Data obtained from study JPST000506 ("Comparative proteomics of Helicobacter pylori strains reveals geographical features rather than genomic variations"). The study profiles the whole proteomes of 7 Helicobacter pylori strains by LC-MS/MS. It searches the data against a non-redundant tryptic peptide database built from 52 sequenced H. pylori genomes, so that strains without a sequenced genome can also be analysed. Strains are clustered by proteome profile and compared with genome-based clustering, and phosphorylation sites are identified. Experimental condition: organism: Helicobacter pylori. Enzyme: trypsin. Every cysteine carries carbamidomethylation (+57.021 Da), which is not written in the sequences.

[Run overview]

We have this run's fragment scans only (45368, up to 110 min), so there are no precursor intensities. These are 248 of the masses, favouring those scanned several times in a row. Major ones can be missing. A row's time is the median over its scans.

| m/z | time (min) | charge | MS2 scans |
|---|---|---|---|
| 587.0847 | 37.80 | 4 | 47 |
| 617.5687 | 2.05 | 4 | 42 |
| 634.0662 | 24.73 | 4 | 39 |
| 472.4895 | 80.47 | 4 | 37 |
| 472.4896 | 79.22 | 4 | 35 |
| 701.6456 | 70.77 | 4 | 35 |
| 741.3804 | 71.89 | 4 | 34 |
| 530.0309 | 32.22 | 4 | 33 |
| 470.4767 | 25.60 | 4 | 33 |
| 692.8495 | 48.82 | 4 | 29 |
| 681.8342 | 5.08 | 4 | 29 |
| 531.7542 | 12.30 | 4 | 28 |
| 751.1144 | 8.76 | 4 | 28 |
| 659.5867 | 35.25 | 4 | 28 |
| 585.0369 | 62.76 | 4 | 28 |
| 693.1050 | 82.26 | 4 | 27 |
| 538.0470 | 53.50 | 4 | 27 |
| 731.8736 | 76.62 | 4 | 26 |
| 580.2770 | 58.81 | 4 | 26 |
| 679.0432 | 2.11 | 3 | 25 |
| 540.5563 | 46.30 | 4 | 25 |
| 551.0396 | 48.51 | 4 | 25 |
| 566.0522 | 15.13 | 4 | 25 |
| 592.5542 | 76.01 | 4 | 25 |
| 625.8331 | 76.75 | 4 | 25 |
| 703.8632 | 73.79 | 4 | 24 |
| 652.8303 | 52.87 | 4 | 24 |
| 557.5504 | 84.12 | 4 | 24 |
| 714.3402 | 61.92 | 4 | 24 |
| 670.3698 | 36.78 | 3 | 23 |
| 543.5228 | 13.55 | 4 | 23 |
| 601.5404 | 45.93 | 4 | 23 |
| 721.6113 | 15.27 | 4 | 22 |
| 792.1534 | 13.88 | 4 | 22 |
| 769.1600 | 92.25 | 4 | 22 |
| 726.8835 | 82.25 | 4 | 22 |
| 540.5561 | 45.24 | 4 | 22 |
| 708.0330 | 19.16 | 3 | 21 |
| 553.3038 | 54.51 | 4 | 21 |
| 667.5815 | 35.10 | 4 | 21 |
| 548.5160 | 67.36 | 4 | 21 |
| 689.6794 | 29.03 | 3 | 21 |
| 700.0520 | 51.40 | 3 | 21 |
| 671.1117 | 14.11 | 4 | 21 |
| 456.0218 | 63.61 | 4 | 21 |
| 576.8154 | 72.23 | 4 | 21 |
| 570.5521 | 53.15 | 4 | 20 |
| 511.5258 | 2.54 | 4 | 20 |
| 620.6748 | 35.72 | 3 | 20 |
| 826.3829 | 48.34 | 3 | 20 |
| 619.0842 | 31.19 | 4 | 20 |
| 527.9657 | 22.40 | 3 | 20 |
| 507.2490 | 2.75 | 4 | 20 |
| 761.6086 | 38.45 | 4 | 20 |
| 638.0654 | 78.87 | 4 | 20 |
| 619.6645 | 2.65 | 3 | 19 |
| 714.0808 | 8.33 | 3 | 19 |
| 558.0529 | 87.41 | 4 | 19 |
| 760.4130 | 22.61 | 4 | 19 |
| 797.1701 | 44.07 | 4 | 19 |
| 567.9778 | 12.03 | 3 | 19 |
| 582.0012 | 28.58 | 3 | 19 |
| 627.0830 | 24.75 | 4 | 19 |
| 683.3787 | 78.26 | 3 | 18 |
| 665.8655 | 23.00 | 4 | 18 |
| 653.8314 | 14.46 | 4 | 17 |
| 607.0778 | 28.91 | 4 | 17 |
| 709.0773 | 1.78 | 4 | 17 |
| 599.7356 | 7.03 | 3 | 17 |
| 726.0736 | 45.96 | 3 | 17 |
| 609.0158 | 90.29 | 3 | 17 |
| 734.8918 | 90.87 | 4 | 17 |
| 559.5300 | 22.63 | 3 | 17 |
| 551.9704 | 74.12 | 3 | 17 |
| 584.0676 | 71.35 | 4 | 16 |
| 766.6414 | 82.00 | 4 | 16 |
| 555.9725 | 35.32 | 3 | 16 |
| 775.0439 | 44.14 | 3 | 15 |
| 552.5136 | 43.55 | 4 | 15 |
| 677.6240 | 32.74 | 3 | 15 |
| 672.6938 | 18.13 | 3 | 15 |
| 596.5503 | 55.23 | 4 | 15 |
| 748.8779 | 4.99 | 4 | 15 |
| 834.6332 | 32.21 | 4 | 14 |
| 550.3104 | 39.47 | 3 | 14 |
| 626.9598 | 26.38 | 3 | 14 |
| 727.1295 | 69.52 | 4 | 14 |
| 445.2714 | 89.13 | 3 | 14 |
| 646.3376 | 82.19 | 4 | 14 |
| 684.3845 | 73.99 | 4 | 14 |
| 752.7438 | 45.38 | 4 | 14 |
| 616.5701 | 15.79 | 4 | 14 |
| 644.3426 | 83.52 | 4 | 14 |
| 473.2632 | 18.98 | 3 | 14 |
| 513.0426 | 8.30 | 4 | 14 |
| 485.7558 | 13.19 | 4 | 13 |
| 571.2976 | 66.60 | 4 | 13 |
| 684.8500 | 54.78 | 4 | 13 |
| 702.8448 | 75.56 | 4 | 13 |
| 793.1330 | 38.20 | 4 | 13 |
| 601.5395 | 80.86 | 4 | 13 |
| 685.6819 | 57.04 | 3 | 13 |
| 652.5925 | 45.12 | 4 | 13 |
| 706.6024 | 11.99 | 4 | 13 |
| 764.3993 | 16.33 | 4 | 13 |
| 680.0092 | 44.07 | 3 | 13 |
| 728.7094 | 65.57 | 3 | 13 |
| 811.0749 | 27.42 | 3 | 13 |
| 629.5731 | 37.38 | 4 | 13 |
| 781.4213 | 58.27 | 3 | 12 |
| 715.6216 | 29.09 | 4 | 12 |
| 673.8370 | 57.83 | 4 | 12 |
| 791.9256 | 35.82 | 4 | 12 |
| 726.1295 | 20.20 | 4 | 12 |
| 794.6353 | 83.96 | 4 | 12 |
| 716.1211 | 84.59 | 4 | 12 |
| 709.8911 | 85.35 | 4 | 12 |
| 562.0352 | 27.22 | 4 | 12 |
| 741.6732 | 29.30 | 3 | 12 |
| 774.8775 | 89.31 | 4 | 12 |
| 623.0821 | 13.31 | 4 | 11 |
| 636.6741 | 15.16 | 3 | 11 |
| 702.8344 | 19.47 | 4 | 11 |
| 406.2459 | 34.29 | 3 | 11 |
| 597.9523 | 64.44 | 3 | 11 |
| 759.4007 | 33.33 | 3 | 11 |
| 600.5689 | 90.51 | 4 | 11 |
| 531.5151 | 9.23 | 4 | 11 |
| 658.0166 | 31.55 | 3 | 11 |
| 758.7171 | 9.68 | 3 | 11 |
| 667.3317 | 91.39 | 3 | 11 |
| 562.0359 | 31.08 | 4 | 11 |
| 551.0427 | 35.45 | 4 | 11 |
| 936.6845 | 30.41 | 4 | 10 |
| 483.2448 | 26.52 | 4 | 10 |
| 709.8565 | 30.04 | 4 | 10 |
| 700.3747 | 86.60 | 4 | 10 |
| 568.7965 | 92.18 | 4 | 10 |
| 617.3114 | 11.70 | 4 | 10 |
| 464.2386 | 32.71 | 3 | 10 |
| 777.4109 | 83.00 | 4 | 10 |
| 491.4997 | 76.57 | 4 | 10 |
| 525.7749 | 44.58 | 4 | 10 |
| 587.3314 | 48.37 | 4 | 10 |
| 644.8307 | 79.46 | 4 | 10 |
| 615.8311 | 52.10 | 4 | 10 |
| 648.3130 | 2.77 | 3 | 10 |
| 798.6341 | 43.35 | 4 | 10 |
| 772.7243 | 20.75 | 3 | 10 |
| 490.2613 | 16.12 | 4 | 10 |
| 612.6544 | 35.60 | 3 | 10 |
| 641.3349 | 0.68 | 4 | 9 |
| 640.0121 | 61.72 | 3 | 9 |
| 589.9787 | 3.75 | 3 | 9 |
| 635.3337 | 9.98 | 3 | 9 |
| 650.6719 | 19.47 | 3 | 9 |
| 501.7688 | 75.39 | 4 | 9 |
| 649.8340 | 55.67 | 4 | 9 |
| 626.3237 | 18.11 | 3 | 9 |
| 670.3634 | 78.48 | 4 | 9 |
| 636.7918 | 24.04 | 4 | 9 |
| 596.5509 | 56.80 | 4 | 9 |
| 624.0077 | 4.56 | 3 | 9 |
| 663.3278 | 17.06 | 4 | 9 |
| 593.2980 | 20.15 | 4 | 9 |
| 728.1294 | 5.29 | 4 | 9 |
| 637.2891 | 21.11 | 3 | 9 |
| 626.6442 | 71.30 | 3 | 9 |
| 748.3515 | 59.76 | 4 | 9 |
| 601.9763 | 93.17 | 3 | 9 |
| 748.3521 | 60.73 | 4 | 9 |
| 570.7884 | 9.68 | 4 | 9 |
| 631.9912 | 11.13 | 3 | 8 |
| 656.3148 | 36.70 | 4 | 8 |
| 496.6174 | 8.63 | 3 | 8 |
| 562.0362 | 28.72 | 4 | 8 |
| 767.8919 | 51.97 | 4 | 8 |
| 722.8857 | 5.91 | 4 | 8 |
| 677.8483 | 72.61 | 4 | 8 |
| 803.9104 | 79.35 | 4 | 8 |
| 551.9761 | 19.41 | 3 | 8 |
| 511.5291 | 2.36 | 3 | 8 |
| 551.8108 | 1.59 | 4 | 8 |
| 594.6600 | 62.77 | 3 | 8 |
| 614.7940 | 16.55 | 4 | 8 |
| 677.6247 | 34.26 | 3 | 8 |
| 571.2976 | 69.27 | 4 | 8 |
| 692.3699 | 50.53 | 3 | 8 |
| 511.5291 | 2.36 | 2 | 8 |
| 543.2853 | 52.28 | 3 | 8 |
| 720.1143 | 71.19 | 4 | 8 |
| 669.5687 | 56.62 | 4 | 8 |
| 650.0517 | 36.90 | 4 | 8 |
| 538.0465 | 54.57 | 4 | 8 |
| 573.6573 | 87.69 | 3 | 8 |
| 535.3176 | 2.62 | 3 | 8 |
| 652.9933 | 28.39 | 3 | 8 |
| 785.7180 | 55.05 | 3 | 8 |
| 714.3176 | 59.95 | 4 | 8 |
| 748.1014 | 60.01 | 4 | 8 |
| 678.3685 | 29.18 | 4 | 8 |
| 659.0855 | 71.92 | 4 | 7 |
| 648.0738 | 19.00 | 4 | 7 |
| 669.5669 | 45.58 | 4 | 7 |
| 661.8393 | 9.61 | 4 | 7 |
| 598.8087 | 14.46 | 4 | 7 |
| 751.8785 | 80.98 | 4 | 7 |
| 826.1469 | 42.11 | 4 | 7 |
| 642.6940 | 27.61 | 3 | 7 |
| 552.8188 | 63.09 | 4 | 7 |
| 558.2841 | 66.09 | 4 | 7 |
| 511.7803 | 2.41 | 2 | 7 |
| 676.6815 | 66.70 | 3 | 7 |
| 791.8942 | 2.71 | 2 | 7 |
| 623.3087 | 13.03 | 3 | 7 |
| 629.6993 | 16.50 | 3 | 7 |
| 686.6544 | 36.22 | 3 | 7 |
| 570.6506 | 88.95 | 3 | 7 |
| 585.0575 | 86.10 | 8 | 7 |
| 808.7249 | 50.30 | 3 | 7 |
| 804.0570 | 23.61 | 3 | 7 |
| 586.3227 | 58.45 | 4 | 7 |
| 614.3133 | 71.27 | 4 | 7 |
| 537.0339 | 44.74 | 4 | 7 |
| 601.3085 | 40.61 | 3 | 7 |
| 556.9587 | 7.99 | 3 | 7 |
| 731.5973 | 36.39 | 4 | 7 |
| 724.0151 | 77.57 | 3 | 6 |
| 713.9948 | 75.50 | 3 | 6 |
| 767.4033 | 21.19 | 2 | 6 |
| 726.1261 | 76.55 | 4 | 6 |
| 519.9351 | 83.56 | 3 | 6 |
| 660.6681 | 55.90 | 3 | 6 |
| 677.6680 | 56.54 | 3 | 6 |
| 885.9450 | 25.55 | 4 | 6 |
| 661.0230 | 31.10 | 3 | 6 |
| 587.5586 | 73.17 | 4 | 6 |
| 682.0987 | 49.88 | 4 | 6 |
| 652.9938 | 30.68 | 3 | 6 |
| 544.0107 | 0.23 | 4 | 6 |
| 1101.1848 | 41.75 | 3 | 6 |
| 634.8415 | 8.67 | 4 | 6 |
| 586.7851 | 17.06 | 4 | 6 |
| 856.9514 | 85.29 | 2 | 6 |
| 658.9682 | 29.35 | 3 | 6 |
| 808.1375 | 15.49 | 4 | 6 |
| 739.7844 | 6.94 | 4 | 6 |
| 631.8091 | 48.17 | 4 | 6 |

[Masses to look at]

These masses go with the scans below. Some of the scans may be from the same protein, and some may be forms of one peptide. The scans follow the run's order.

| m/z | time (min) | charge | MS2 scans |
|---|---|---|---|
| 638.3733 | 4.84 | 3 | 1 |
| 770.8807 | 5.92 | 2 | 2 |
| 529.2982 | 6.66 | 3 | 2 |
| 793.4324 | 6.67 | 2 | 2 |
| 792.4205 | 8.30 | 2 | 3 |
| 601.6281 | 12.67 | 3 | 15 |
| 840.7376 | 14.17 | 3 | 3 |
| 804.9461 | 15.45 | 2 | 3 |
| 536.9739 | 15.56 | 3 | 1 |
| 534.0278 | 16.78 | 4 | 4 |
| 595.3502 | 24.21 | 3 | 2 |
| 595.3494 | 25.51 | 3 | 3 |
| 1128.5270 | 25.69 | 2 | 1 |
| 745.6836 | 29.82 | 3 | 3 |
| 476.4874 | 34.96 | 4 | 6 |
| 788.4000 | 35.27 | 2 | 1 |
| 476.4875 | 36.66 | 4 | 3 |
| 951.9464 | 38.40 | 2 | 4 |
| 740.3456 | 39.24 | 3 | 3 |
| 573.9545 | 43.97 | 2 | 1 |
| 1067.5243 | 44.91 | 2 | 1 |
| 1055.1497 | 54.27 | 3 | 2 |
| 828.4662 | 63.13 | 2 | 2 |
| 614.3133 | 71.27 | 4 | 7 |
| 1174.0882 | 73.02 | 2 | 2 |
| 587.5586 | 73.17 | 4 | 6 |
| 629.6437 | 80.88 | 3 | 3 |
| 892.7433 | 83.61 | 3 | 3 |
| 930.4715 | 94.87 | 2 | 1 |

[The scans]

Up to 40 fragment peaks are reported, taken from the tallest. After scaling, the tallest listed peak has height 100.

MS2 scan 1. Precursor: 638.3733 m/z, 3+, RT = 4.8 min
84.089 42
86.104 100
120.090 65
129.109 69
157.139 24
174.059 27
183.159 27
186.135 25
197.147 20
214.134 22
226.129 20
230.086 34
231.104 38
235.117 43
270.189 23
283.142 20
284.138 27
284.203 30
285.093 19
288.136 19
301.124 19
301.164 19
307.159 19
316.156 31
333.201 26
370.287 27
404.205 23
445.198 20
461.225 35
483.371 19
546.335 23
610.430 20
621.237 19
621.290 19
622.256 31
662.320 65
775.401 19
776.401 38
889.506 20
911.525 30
Interpretation: KVGILVWDLITEVN(+0.98)GKK
Reliability: 0.60
Next best: something else (0.40)
Source protein: HtrA (htrA, A0A5P6A7K8), if the peptide is right
Peaks accounted for: y5 at 546.34; b6 at 610.43; y7 at 776.40; y8 at 889.51; b8 at 911.53

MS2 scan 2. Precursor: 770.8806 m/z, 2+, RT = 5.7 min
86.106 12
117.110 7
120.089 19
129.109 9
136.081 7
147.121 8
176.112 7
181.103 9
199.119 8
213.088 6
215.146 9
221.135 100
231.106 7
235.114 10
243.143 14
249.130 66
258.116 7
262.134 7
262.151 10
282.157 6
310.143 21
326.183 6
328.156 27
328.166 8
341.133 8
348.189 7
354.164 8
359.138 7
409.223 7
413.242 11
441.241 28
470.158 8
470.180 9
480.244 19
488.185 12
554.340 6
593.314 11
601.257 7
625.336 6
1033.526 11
Interpretation: TFVCPTEIIAFDK
Reliability: 0.99
Source protein: Alkyl hydroperoxide reductase C (ahpC, P21762)
Peaks accounted for: a2 at 221.14; b2-H2O at 231.11; b2 at 249.13; y2 at 262.13; b3 at 348.19; int CPT at 359.14; y3 at 409.22; y4 at 480.24; int CPTE at 488.19; y5 at 593.31; y9 at 1033.53

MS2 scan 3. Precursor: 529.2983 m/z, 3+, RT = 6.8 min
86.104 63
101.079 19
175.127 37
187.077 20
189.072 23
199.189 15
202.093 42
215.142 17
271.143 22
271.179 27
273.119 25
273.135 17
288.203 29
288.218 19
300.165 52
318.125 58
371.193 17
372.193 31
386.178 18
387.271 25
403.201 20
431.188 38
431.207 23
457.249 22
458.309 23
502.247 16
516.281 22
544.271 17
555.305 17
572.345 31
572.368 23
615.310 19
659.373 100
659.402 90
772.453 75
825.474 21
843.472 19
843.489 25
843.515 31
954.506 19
Interpretation: MGELIAQALSNAVLR
Reliability: 0.99
Source protein: Polyprenyl synthetase family protein (F7218_00695, A0A7K1NYJ3)
Peaks accounted for: b2 at 189.07; y2-NH3 at 271.18; int SNA at 273.12; y2 at 288.20; y3 at 387.27; a4 at 403.20; b4 at 431.19; y4 at 458.31; a5 at 516.28; b5 at 544.27; y5-NH3 at 555.31; y5 at 572.35; b6 at 615.31; y6 at 659.37; y7 at 772.45; y8-H2O at 825.47; y8 at 843.52; y9-NH3 at 954.51

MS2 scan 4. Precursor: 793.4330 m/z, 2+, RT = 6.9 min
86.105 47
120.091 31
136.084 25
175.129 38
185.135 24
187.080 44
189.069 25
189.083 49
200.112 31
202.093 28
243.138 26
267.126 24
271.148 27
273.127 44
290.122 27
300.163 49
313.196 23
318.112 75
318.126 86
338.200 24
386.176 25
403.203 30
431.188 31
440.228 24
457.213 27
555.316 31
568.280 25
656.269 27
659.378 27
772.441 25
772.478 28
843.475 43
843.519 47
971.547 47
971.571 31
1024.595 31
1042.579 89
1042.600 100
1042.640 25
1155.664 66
Same neutral mass as scan 3, at another charge and at about the same time. Recurring here: that scan's b2, b4, y6 and y8.
Interpretation: MGELIAQALSNAVLR
Reliability: 0.99
Source protein: Polyprenyl synthetase family protein (F7218_00695, A0A7K1NYJ3)
Peaks accounted for: b2 at 189.07; a3 at 290.12; b3 at 318.11; a4 at 403.20; b4 at 431.19; y5-NH3 at 555.32; y6 at 659.38; y7 at 772.48; y8 at 843.52; y9 at 971.57; y10-H2O at 1024.60; y10 at 1042.60; y11 at 1155.66

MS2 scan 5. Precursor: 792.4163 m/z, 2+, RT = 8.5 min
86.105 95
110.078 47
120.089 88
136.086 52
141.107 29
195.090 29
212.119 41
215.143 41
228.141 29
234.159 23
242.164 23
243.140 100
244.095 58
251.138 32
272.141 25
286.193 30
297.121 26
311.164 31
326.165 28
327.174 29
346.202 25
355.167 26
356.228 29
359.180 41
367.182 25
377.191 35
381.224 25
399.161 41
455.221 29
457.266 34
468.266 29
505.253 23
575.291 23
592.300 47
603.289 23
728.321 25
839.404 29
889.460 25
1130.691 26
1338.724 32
Interpretation: IEIIQTFFPNFSK
Reliability: 0.70
Next best: something else (0.30)
Source protein: Beta-lactam-inducible penicillin-bindingprotein (pbp, A0AAD1D9R9), if the peptide is right
Peaks accounted for: a2 at 215.14; b2 at 243.14; b3 at 356.23; y3 at 381.22; y5-NH3 at 575.29; y5 at 592.30

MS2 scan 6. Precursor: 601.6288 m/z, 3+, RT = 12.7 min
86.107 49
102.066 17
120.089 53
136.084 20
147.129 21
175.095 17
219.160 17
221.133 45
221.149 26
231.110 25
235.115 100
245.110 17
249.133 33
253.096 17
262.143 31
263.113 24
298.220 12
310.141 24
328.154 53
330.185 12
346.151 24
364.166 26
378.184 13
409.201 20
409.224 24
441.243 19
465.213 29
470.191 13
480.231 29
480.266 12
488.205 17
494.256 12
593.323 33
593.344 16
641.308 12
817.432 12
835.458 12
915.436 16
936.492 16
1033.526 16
Interpretation: DFTFVCPTEIIAFDK
Reliability: 0.99
Source protein: Alkyl hydroperoxide reductase C (ahpC, P21762)
Peaks accounted for: a2 at 235.12; y2-NH3 at 245.11; y2 at 262.14; b2 at 263.11; b3-H2O at 346.15; y3 at 409.20; y7-H2O(2+) at 409.22; y4 at 480.23; y5 at 593.32; y7-H2O at 817.43; y7 at 835.46; y8 at 936.49; y9 at 1033.53

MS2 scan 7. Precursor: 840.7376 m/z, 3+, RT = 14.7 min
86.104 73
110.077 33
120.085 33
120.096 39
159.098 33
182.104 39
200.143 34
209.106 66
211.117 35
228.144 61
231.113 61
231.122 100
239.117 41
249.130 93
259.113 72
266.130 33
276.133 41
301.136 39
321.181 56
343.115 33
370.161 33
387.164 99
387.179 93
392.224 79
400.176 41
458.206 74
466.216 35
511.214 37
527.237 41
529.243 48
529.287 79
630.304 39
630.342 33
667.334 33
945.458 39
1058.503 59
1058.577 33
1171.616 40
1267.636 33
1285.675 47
Interpretation: EFQACVSWNINLLDSLTHASSK
Reliability: 0.90
Source protein: Thiaminase II (tenA, A0A3N5D8P6)
Peaks accounted for: int HA at 209.11; int TH-CO at 211.12; int TH at 239.12; a2 at 249.13; b2-H2O at 259.11; int FQ at 276.13; y3 at 321.18; b3-H2O at 387.16; y4 at 392.22; b4-H2O at 458.21; y5 at 529.29; y6 at 630.30; y9 at 945.46; y19(2+) at 1058.50; y10 at 1058.58; y11 at 1171.62; y12-H2O at 1267.64; y12 at 1285.68

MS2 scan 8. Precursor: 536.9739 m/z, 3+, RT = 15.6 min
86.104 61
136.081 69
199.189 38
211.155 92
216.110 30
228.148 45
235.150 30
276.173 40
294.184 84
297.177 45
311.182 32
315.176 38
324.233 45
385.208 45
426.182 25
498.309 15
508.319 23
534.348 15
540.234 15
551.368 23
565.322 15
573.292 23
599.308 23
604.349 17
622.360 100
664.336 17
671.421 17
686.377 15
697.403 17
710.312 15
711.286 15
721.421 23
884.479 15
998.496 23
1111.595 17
Interpretation: SSPLIINYVNTIFK
Reliability: 0.99
Source protein: a variant or close relative of DNA 3'-5' helicase (RGC63_04190, A0AAW9KJR3)
Peaks accounted for: y2-H2O at 276.17; y2 at 294.18; int PLI at 324.23; b4 at 385.21; b5 at 498.31; y4 at 508.32; y5-H2O at 604.35; y5 at 622.36; y6 at 721.42; y7 at 884.48; y8 at 998.50; y9 at 1111.60

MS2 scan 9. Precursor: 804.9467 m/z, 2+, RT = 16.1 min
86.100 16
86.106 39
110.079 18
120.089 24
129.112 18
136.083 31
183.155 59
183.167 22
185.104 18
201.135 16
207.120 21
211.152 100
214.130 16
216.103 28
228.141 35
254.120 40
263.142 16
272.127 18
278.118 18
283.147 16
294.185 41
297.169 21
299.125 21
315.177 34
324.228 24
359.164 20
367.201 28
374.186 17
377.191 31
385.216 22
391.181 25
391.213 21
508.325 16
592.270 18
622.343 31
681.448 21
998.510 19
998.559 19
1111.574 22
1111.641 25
The same neutral mass as scan 8, in a different charge state. Recurring here: that scan's b4, y2, y4 and y8.
Interpretation: SSPLIINYVNTIFK
Reliability: 0.99
Source protein: a variant or close relative of DNA 3'-5' helicase (RGC63_04190, A0AAW9KJR3)
Peaks accounted for: immonium L/I at 86.10; b3-H2O at 254.12; b3 at 272.13; y2 at 294.19; int PLI at 324.23; b4-H2O at 367.20; int NYV at 377.19; b4 at 385.22; y4 at 508.33; y5 at 622.34; y8 at 998.51; y9 at 1111.64

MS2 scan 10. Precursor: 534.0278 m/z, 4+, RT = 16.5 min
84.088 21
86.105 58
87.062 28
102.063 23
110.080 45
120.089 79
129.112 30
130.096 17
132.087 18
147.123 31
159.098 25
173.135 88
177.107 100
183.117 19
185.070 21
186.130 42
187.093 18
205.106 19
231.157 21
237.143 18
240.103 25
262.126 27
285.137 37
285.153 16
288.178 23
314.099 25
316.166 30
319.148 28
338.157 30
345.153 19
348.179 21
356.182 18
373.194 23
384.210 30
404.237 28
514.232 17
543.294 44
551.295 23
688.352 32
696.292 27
Interpretation: GFNVIGVSIDSEQVHFAWK
Reliability: 0.60
Next best: something else (0.40)
Source protein: Alkyl hydroperoxide reductase C (ahpC, P21762), if the peptide is right
Peaks accounted for: a2 at 177.11; b2-H2O at 187.09; y2-NH3 at 316.17; b3 at 319.15; y3 at 404.24; y4 at 551.30; y5 at 688.35

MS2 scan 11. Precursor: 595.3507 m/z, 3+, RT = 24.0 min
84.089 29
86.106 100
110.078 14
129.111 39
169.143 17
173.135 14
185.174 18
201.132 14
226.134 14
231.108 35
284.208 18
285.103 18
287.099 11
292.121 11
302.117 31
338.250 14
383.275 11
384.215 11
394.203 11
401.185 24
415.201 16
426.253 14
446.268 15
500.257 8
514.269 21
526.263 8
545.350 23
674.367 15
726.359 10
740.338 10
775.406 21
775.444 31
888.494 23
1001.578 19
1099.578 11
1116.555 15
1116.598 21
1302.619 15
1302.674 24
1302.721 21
Interpretation: VGILVWDLITEVNGKK
Reliability: 0.99
Source protein: HtrA (htrA, A0A5P6A7K8)
Peaks accounted for: b4 at 383.28; int VWD at 401.19; int WDL at 415.20; y4 at 446.27; int LVWD at 514.27; y5 at 545.35; y6 at 674.37; y7 at 775.44; y8 at 888.49; y9 at 1001.58; y10-NH3 at 1099.58; y10 at 1116.60; y11 at 1302.72

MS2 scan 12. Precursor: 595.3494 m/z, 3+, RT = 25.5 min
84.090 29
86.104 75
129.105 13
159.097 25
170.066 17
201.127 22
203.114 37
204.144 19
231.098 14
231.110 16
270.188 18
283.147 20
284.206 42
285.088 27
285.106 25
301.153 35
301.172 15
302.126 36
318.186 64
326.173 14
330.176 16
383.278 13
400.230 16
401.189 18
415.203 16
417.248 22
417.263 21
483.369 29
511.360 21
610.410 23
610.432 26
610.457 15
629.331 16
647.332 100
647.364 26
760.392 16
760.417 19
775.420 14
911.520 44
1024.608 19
Interpretation: KVGILVWDLITEVNGK
Reliability: 0.90
Source protein: HtrA (htrA, A0A5P6A7K8)
Peaks accounted for: y1-H2O at 129.11; y3-NH3 at 301.15; y3 at 318.19; y4-NH3 at 400.23; int WDL at 415.20; y4 at 417.25; a5 at 483.37; b5 at 511.36; b6 at 610.43; y6-H2O at 629.33; y6 at 647.33; y7 at 760.42; b8 at 911.52; b9 at 1024.61

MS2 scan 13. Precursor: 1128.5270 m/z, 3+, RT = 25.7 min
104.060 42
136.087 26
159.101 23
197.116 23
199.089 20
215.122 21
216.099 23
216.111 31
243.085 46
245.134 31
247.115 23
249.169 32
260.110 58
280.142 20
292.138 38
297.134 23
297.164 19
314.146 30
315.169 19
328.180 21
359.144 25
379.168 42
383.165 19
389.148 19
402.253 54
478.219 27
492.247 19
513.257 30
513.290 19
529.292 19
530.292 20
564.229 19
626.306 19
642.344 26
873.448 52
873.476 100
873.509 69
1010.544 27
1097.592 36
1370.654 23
Interpretation: MQVSQYLYENAQSIWGDCISHPFVQGIGR
Reliability: 0.90
Source protein: a variant or close relative of Thiaminase II (tenA, A0A3N5D8P6)
Peaks accounted for: y2-NH3 at 215.12; b2-NH3 at 243.09; b2 at 260.11; int NAQ at 314.15; int QVS at 315.17; int WGD at 359.14; int SQY at 379.17; int DCI at 389.15; y4 at 402.25; int SQYL at 492.25; y5-NH3 at 513.29; y5 at 530.29; y8 at 873.51; y9 at 1010.54; y10 at 1097.59; y12 at 1370.65

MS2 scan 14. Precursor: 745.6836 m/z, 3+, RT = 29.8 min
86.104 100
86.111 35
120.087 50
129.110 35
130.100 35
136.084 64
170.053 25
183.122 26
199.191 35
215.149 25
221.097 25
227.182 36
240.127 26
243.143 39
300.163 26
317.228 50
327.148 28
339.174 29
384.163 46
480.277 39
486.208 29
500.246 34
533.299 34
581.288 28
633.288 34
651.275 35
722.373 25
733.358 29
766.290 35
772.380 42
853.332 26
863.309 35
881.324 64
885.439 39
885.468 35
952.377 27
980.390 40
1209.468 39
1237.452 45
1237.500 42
Interpretation: DDERDYSVAGEILEYYGIK
Reliability: 0.90
Source protein: GTP cyclohydrolase-2 (ribA, A0AB73QN64)
Peaks accounted for: immonium R at 129.11; y3 at 317.23; y4 at 480.28; y6 at 772.38; a7 at 853.33; b7-H2O at 863.31; b7 at 881.32; y7 at 885.47; b8 at 980.39; b11 at 1237.50

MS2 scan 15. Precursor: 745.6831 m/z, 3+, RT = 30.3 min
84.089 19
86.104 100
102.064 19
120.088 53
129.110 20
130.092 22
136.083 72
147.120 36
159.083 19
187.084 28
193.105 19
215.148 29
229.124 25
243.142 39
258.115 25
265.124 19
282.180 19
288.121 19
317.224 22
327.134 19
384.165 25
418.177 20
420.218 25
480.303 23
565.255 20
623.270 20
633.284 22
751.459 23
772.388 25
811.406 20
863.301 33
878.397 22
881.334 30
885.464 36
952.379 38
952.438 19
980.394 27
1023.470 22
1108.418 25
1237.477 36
Same precursor as scan 14. Shared peaks include that scan's b7, b8, b11, y3, y6 and y7.
Interpretation: DDERDYSVAGEILEYYGIK
Reliability: 0.90
Source protein: GTP cyclohydrolase-2 (ribA, A0AB73QN64)
Peaks accounted for: immonium R at 129.11; y3 at 317.22; y6 at 772.39; b7-H2O at 863.30; b15(2+) at 878.40; b7 at 881.33; y7 at 885.46; b8 at 980.39; b10 at 1108.42; b11 at 1237.48

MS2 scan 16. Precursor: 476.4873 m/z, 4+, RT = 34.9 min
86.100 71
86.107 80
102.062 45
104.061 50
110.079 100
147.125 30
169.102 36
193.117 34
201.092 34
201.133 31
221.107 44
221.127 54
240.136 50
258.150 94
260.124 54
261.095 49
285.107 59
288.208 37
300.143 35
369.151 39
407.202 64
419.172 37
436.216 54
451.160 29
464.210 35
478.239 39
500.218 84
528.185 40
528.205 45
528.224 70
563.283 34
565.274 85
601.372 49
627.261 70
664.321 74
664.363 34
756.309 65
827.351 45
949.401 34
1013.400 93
Interpretation: HM(+15.99)GWVEAADLIVSAMEK
Reliability: 0.99
Source protein: Isocitrate dehydrogenase [NADP] (icd, P56063)
Peaks accounted for: b2-CH4SO at 221.11; y2-H2O at 258.15; b2 at 285.11; y3 at 407.20; b4-CH4SO at 464.21; y4 at 478.24; b4 at 528.21; y5 at 565.27; b5 at 627.26; y6 at 664.32; b6 at 756.31; b7 at 827.35; b9 at 1013.40

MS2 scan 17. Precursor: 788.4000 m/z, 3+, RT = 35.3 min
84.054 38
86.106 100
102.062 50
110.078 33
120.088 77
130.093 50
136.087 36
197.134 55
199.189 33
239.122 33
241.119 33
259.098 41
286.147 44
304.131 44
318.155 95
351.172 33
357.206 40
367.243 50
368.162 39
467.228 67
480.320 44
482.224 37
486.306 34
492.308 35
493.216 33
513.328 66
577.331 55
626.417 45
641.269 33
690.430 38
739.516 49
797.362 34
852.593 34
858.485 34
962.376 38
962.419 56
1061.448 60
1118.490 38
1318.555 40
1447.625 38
Interpretation: SSFCITHEVGAEEILLGM(+15.99)LLK
Reliability: 0.90
Source protein: NADH-quinone oxidoreductase subunit G (F7218_03820, A0A7K1P0K7)
Peaks accounted for: b3-H2O at 304.13; int THE at 368.16; int THEV at 467.23; y5 at 577.33; y6-CH4SO at 626.42; y6 at 690.43; y7-CH4SO at 739.52; y8-CH4SO at 852.59; b8 at 962.42; b9 at 1061.45; b10 at 1118.49; b12 at 1318.56; b13 at 1447.63

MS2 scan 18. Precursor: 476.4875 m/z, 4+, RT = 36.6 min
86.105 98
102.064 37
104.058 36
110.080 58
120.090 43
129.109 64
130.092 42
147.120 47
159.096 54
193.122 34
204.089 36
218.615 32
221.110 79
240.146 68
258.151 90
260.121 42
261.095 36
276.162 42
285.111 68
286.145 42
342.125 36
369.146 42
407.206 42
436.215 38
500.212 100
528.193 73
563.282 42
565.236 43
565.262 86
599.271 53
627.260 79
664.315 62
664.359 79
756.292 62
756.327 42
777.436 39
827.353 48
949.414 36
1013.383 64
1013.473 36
The same precursor as scan 16, but 2 min later. The peaks in common include that scan's b4, b5, b6, b7, b9, y3, y5 and y6.
Interpretation: HM(+15.99)GWVEAADLIVSAMEK
Reliability: 0.98
Source protein: Isocitrate dehydrogenase [NADP] (icd, P56063)
Peaks accounted for: y2-H2O at 258.15; y2 at 276.16; b2 at 285.11; b3 at 342.13; y3 at 407.21; a4 at 500.21; b4 at 528.19; b5-CH4SO at 563.28; y5 at 565.26; a5 at 599.27; b5 at 627.26; y6 at 664.32; b6 at 756.33; y7 at 777.44; b7 at 827.35; b9-CH4SO at 949.41; b9 at 1013.38

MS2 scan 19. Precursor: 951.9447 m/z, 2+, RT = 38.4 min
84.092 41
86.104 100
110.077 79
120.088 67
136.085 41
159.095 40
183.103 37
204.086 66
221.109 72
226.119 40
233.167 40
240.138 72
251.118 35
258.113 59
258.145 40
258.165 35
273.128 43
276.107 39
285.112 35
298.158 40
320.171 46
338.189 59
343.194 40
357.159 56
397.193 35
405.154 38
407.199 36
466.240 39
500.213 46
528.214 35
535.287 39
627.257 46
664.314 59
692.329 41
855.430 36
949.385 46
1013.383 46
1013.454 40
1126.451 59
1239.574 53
The same neutral mass as scan 16, at another charge, but 4 min later. The peaks in common include that scan's b2, b4, b5, b9, y3 and y6.
Interpretation: HM(+15.99)GWVEAADLIVSAMEK
Reliability: 0.90
Source protein: Isocitrate dehydrogenase [NADP] (icd, P56063)
Peaks accounted for: immonium W at 159.10; y2-H2O at 258.15; b2 at 285.11; y3 at 407.20; b4 at 528.21; b5 at 627.26; y6 at 664.31; b9 at 1013.38; b10 at 1126.45; b11 at 1239.57

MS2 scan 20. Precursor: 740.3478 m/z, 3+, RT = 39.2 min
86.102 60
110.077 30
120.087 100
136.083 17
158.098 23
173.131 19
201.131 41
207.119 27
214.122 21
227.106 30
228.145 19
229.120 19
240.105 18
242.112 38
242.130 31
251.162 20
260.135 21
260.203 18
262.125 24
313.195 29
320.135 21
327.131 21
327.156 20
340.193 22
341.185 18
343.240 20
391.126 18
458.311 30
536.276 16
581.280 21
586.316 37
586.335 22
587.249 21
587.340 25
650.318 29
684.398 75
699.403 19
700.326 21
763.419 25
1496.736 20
Interpretation: TGTVMDIFGDSFNAINEM(+15.99)IK
Reliability: 0.60
Next best: something else (0.40)
Source protein: Membrane protein (AA977_06275, A0A1A9HG64), if the peptide is right
Peaks accounted for: b3-H2O at 242.11; y4-NH3(2+) at 260.14; y2 at 260.20; b4-H2O at 341.19; y4 at 536.28; y5-CH4SO at 586.32; b6-H2O at 587.25; y5 at 650.32; y6-CH4SO at 699.40; b7-H2O at 700.33; y6 at 763.42

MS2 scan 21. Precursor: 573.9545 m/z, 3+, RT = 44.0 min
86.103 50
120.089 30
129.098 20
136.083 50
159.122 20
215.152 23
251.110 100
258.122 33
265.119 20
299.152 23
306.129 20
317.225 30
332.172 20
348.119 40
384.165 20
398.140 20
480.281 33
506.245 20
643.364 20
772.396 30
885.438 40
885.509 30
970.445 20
Relative to scan 14, the neutral mass is about 515.19 Da lighter. The peaks in common include that scan's y3, y4 and y6.
Interpretation: DYSVAGEILEYYGIK
Reliability: 0.90
Source protein: GTP cyclohydrolase-2 (ribA, A0AB73QN64)
Peaks accounted for: a2 at 251.11; y3 at 317.23; b3-H2O at 348.12; int YYG at 384.17; y4 at 480.28; y5 at 643.36; y6 at 772.40; y7 at 885.44

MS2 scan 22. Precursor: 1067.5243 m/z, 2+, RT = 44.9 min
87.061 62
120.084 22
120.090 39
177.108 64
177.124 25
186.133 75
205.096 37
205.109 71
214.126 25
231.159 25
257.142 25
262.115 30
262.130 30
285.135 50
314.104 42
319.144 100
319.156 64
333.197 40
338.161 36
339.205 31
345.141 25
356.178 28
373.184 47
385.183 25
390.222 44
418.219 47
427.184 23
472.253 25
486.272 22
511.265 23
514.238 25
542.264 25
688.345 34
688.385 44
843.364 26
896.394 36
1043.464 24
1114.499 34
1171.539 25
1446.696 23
Interpretation: GFNVIGVSIDSEQVHFAWK at M+1
Reliability: 0.35
Next best: something else (0.65)
Source protein: Alkyl hydroperoxide reductase C (ahpC, P21762), if the peptide is right
Peaks accounted for: immonium F at 120.08; a2 at 177.11; b2 at 205.10; b3 at 319.14; y2 at 333.20; int SEQ at 345.14; int HFA at 356.18; a4 at 390.22; b4 at 418.22; y5 at 688.35; y9-NH3 at 1114.50; y12 at 1446.70

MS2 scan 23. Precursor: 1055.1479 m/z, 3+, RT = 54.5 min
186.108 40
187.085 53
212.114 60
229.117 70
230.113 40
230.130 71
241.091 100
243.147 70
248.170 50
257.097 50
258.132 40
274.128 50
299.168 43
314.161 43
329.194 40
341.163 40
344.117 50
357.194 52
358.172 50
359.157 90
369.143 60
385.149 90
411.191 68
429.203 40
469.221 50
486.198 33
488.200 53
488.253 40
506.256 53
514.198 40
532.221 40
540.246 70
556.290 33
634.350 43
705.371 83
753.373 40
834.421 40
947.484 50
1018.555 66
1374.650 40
Interpretation: (+42.01)-MTQEELDALMNGGDLENLEALEAKEETK
Reliability: 0.90
Source protein: Chemotaxis protein (HK440_01740, A0AAE7ASB1)
Peaks accounted for: y2 at 248.17; b2-H2O at 257.10; int ELD at 358.17; int TQE at 359.16; b3-H2O at 385.15; int ELDA at 429.20; int TQEE at 488.20; y4-H2O at 488.25; y4 at 506.26; b4-H2O at 514.20; b4 at 532.22; y5 at 634.35; y6 at 705.37; y7 at 834.42; y8 at 947.48; y9 at 1018.56

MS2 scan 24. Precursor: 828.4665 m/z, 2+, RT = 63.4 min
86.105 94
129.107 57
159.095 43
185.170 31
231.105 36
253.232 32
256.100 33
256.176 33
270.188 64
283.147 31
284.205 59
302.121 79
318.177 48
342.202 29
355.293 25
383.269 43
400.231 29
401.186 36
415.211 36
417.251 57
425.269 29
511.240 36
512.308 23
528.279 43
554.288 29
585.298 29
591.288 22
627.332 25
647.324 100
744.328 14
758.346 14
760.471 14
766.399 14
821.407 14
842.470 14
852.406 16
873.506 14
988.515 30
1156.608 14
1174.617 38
Against scan 11, this peptide measures about 128.11 Da lighter. The peaks in common include that scan's b4. Moved by the same mass: scan 11's y7 to 647.32 (y6 here), y11 to 1174.62 (y10 here).
Interpretation: VGILVWDLITEVNGK
Reliability: 0.99
Source protein: HtrA (htrA, A0A5P6A7K8)
Peaks accounted for: a2 at 129.11; b3 at 270.19; y3 at 318.18; int DLI at 342.20; b4 at 383.27; y4-NH3 at 400.23; int VWD at 401.19; y4 at 417.25; y5-H2O at 528.28; y6 at 647.32; y8 at 873.51; y9 at 988.52; y10-H2O at 1156.61; y10 at 1174.62

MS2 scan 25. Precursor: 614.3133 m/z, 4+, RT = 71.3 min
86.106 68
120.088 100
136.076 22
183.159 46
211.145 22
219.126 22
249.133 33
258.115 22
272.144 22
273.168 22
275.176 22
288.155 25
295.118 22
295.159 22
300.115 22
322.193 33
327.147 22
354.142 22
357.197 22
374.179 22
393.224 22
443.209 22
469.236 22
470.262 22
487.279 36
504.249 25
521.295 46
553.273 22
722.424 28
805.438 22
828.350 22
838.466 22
Interpretation: EFPLILSSEHANMFGIFQAFR
Reliability: 0.90
Source protein: Arginase (A0A6F8E8G8)
Peaks accounted for: a2 at 249.13; int LSS at 288.16; y2 at 322.19; int SEH at 354.14; b3 at 374.18; y3 at 393.22; b4-H2O at 469.24; b4 at 487.28; y4-NH3 at 504.25; y4 at 521.30; y7 at 838.47

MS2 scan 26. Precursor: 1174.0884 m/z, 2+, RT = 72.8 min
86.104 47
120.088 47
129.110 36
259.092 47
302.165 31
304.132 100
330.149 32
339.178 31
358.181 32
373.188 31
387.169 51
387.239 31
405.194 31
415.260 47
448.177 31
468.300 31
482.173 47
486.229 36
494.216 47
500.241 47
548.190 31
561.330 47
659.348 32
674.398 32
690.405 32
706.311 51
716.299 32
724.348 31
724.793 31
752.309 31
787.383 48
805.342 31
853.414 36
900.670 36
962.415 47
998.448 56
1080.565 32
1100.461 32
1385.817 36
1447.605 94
Interpretation: SSFCITHEVGAEEILLGMLLK
Reliability: 0.60
Next best: something else (0.40)
Source protein: NADH-quinone oxidoreductase subunit G (F7218_03820, A0A7K1P0K7), if the peptide is right
Peaks accounted for: b3-H2O at 304.13; b4 at 482.17; y5 at 561.33; b8 at 962.42; b10-H2O at 1100.46; y13 at 1385.82; b13 at 1447.61

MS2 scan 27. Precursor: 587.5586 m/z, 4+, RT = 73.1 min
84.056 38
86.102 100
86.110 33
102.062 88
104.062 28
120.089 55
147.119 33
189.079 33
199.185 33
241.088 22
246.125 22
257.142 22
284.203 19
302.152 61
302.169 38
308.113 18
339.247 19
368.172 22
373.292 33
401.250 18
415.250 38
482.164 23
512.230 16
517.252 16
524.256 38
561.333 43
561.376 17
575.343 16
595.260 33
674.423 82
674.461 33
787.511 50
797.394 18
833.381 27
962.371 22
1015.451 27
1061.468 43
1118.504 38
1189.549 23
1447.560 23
Interpretation: SSFCITHEVGAEEILLGMLLK
Reliability: 0.99
Source protein: NADH-quinone oxidoreductase subunit G (F7218_03820, A0A7K1P0K7)
Peaks accounted for: int LGM at 302.15; y3 at 373.29; b4 at 482.16; int CITH at 512.23; y5 at 561.33; b5 at 595.26; y6 at 674.42; y7 at 787.51; b7 at 833.38; b8 at 962.37; b9 at 1061.47; b10 at 1118.50; b11 at 1189.55; b13 at 1447.56

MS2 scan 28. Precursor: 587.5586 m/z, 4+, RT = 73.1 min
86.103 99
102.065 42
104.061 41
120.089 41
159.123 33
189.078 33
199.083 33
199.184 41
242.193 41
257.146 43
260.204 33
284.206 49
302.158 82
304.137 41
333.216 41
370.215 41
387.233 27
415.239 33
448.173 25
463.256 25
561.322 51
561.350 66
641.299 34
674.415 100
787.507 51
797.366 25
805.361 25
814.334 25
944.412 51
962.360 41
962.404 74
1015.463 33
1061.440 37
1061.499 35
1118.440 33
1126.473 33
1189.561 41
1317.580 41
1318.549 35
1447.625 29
Same precursor as scan 27 and at about the same time. Shared peaks include scan 27's b11, y6 and y7.
Interpretation: SSFCITHEVGAEEILLGMLLK
Reliability: 0.90
Source protein: NADH-quinone oxidoreductase subunit G (F7218_03820, A0A7K1P0K7)
Peaks accounted for: y2 at 260.20; int LGM at 302.16; b3-H2O at 304.14; int LLGM at 415.24; y5 at 561.35; y6 at 674.42; y7 at 787.51; b8-H2O at 944.41; b8 at 962.40; b9 at 1061.50; b11 at 1189.56; b12 at 1318.55; b13 at 1447.63

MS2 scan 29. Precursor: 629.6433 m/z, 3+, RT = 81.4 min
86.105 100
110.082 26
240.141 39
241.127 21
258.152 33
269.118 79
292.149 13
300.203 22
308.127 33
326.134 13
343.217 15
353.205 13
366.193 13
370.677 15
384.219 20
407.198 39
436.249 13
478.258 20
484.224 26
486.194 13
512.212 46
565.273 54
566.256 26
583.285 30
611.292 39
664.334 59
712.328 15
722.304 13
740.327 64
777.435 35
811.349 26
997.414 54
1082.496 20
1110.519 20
Relative to scan 19, this peptide measures about 15.97 Da lighter. The peaks in common include scan 19's y3. Moved by the same mass: that scan's b5 to 611.29, b9 to 997.41.
Interpretation: HMGWVEAADLIVSAMEK
Reliability: 0.99
Source protein: Isocitrate dehydrogenase [NADP] (icd, P56063)
Peaks accounted for: y2-H2O at 258.15; b2 at 269.12; b3-H2O at 308.13; b3 at 326.13; b6(2+) at 370.68; y3 at 407.20; y4 at 478.26; a4 at 484.22; b4 at 512.21; y5 at 565.27; a5 at 583.29; b5 at 611.29; y6 at 664.33; a6 at 712.33; b6-H2O at 722.30; b6 at 740.33; y7 at 777.44; b7 at 811.35; b9 at 997.41; b10 at 1110.52

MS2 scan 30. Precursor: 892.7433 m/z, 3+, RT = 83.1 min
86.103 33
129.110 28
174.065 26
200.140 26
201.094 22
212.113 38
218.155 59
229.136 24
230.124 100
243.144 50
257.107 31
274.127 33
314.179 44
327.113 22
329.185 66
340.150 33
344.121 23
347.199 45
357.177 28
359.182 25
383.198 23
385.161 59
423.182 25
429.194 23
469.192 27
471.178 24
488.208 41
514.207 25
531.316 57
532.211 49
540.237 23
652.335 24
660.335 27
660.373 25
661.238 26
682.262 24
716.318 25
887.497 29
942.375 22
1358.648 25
Against scan 23, this peptide measures about 487.21 Da lighter. The peaks in common include that scan's b4. Shifted by that mass: that scan's y6 to 218.16 (y2 here), y7 to 347.20 (y3 here).
Interpretation: (+42.01)-MTQEELDALMNGGDLENLEALEAK
Reliability: 0.90
Source protein: Chemotaxis protein (HK440_01740, A0AAE7ASB1)
Peaks accounted for: b1 at 174.07; y2-H2O at 200.14; y2 at 218.16; b2-H2O at 257.11; int LEA at 314.18; y3-H2O at 329.19; int NGGD at 344.12; y3 at 347.20; int LEN at 357.18; int LMN at 359.18; b3-H2O at 385.16; int TQEE at 488.21; b4-H2O at 514.21; y5 at 531.32; b4 at 532.21; y6 at 660.37; b5 at 661.24; y8 at 887.50; b8-H2O at 942.38; y13 at 1358.65

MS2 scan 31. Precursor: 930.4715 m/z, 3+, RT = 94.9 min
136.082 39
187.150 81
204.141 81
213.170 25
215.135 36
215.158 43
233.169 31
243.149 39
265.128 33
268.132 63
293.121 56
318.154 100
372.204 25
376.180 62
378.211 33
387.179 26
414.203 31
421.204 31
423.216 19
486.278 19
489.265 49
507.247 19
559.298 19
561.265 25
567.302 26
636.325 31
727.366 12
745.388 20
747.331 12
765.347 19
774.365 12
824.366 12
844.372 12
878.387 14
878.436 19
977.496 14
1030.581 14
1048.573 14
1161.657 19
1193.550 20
Interpretation: TIYELPGYMPSTQFLAVLEFIGDGK
Reliability: 0.90
Source protein: Thioredoxin fold domain-containing protein (HGK51_05095, A0ABD7CDU5)
Peaks accounted for: a2 at 187.15; y2 at 204.14; b2 at 215.14; y4 at 376.18; b3 at 378.21; int PSTQ at 414.20; y5 at 489.27; b4 at 507.25; int PSTQF at 561.27; y6 at 636.33; y8 at 878.44; y9 at 977.50; y10-H2O at 1030.58; y10 at 1048.57; y11 at 1161.66

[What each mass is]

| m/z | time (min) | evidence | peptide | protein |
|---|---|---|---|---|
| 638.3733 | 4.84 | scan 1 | KVGILVWDLITEVN(+0.98)GKK (uncertain) | htrA, if the peptide is right |
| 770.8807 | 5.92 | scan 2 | TFVCPTEIIAFDK | ahpC |
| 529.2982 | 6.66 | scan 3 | MGELIAQALSNAVLR | Polyprenyl synthetase family protein (A0A7K1NYJ3) |
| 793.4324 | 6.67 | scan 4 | MGELIAQALSNAVLR | Polyprenyl synthetase family protein (A0A7K1NYJ3) |
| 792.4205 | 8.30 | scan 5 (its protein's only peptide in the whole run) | IEIIQTFFPNFSK (uncertain) | pbp, if the peptide is right (rests on one peptide) |
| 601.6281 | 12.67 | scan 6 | DFTFVCPTEIIAFDK | ahpC |
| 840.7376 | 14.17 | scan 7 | EFQACVSWNINLLDSLTHASSK | tenA |
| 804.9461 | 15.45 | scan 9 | SSPLIINYVNTIFK | a variant or close relative of DNA 3'-5' helicase (A0AAW9KJR3) |
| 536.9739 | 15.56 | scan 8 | SSPLIINYVNTIFK | a variant or close relative of DNA 3'-5' helicase (A0AAW9KJR3) |
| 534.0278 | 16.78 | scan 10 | GFNVIGVSIDSEQVHFAWK (uncertain) | ahpC, if the peptide is right |
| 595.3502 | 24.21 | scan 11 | VGILVWDLITEVNGKK | htrA |
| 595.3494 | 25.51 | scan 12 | KVGILVWDLITEVNGK | htrA |
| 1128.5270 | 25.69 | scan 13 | MQVSQYLYENAQSIWGDCISHPFVQGIGR | a variant or close relative of tenA |
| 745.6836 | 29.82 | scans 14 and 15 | DDERDYSVAGEILEYYGIK | ribA |
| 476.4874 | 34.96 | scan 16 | HM(+15.99)GWVEAADLIVSAMEK | icd |
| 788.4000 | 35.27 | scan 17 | SSFCITHEVGAEEILLGM(+15.99)LLK | NADH-quinone oxidoreductase subunit G (A0A7K1P0K7) |
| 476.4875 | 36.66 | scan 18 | HM(+15.99)GWVEAADLIVSAMEK | icd |
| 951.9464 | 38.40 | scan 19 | HM(+15.99)GWVEAADLIVSAMEK | icd |
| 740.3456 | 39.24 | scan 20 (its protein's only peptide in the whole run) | TGTVMDIFGDSFNAINEM(+15.99)IK (uncertain) | Membrane protein (A0A1A9HG64), if the peptide is right (rests on one peptide) |
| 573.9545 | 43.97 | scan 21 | DYSVAGEILEYYGIK | ribA |
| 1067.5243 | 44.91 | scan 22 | GFNVIGVSIDSEQVHFAWK at M+1 (only a guess) | ahpC, if the peptide is right |
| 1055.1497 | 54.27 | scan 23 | (+42.01)-MTQEELDALMNGGDLENLEALEAKEETK | Chemotaxis protein (A0AAE7ASB1) |
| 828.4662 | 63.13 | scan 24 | VGILVWDLITEVNGK | htrA |
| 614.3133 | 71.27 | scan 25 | EFPLILSSEHANMFGIFQAFR | Arginase (A0A6F8E8G8) |
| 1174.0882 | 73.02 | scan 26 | SSFCITHEVGAEEILLGMLLK (uncertain) | NADH-quinone oxidoreductase subunit G (A0A7K1P0K7), if the peptide is right |
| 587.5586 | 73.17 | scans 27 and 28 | SSFCITHEVGAEEILLGMLLK | NADH-quinone oxidoreductase subunit G (A0A7K1P0K7) |
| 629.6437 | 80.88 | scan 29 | HMGWVEAADLIVSAMEK | icd |
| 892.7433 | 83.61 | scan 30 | (+42.01)-MTQEELDALMNGGDLENLEALEAK | Chemotaxis protein (A0AAE7ASB1) |
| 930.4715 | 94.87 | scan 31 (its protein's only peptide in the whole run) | TIYELPGYMPSTQFLAVLEFIGDGK | Thioredoxin fold domain-containing protein (A0ABD7CDU5) (rests on one peptide) |

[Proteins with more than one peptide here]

- Scans 2 and 6: 2 peptides of Alkyl hydroperoxide reductase C (ahpC, P21762). These scans cover residues 44-58 of its 198 residues. Scans 10 and 22 may belong here too.
- Scans 7 and 13: 2 peptides of Thiaminase II (tenA, A0A3N5D8P6) or of its close relatives.
- Scans 11, 12 and 24: 3 peptides of HtrA (htrA, A0A5P6A7K8). These scans cover residues 311-327 of its 478 residues. Scan 1 may belong here too.
- Scans 14, 15 and 21: 2 peptides of GTP cyclohydrolase-2 (ribA, A0AB73QN64). These scans cover residues 125-143 of its 192 residues.
- Scans 23 and 30: 2 peptides of Chemotaxis protein (HK440_01740, A0AAE7ASB1). These scans cover residues 1-28 of its 239 residues.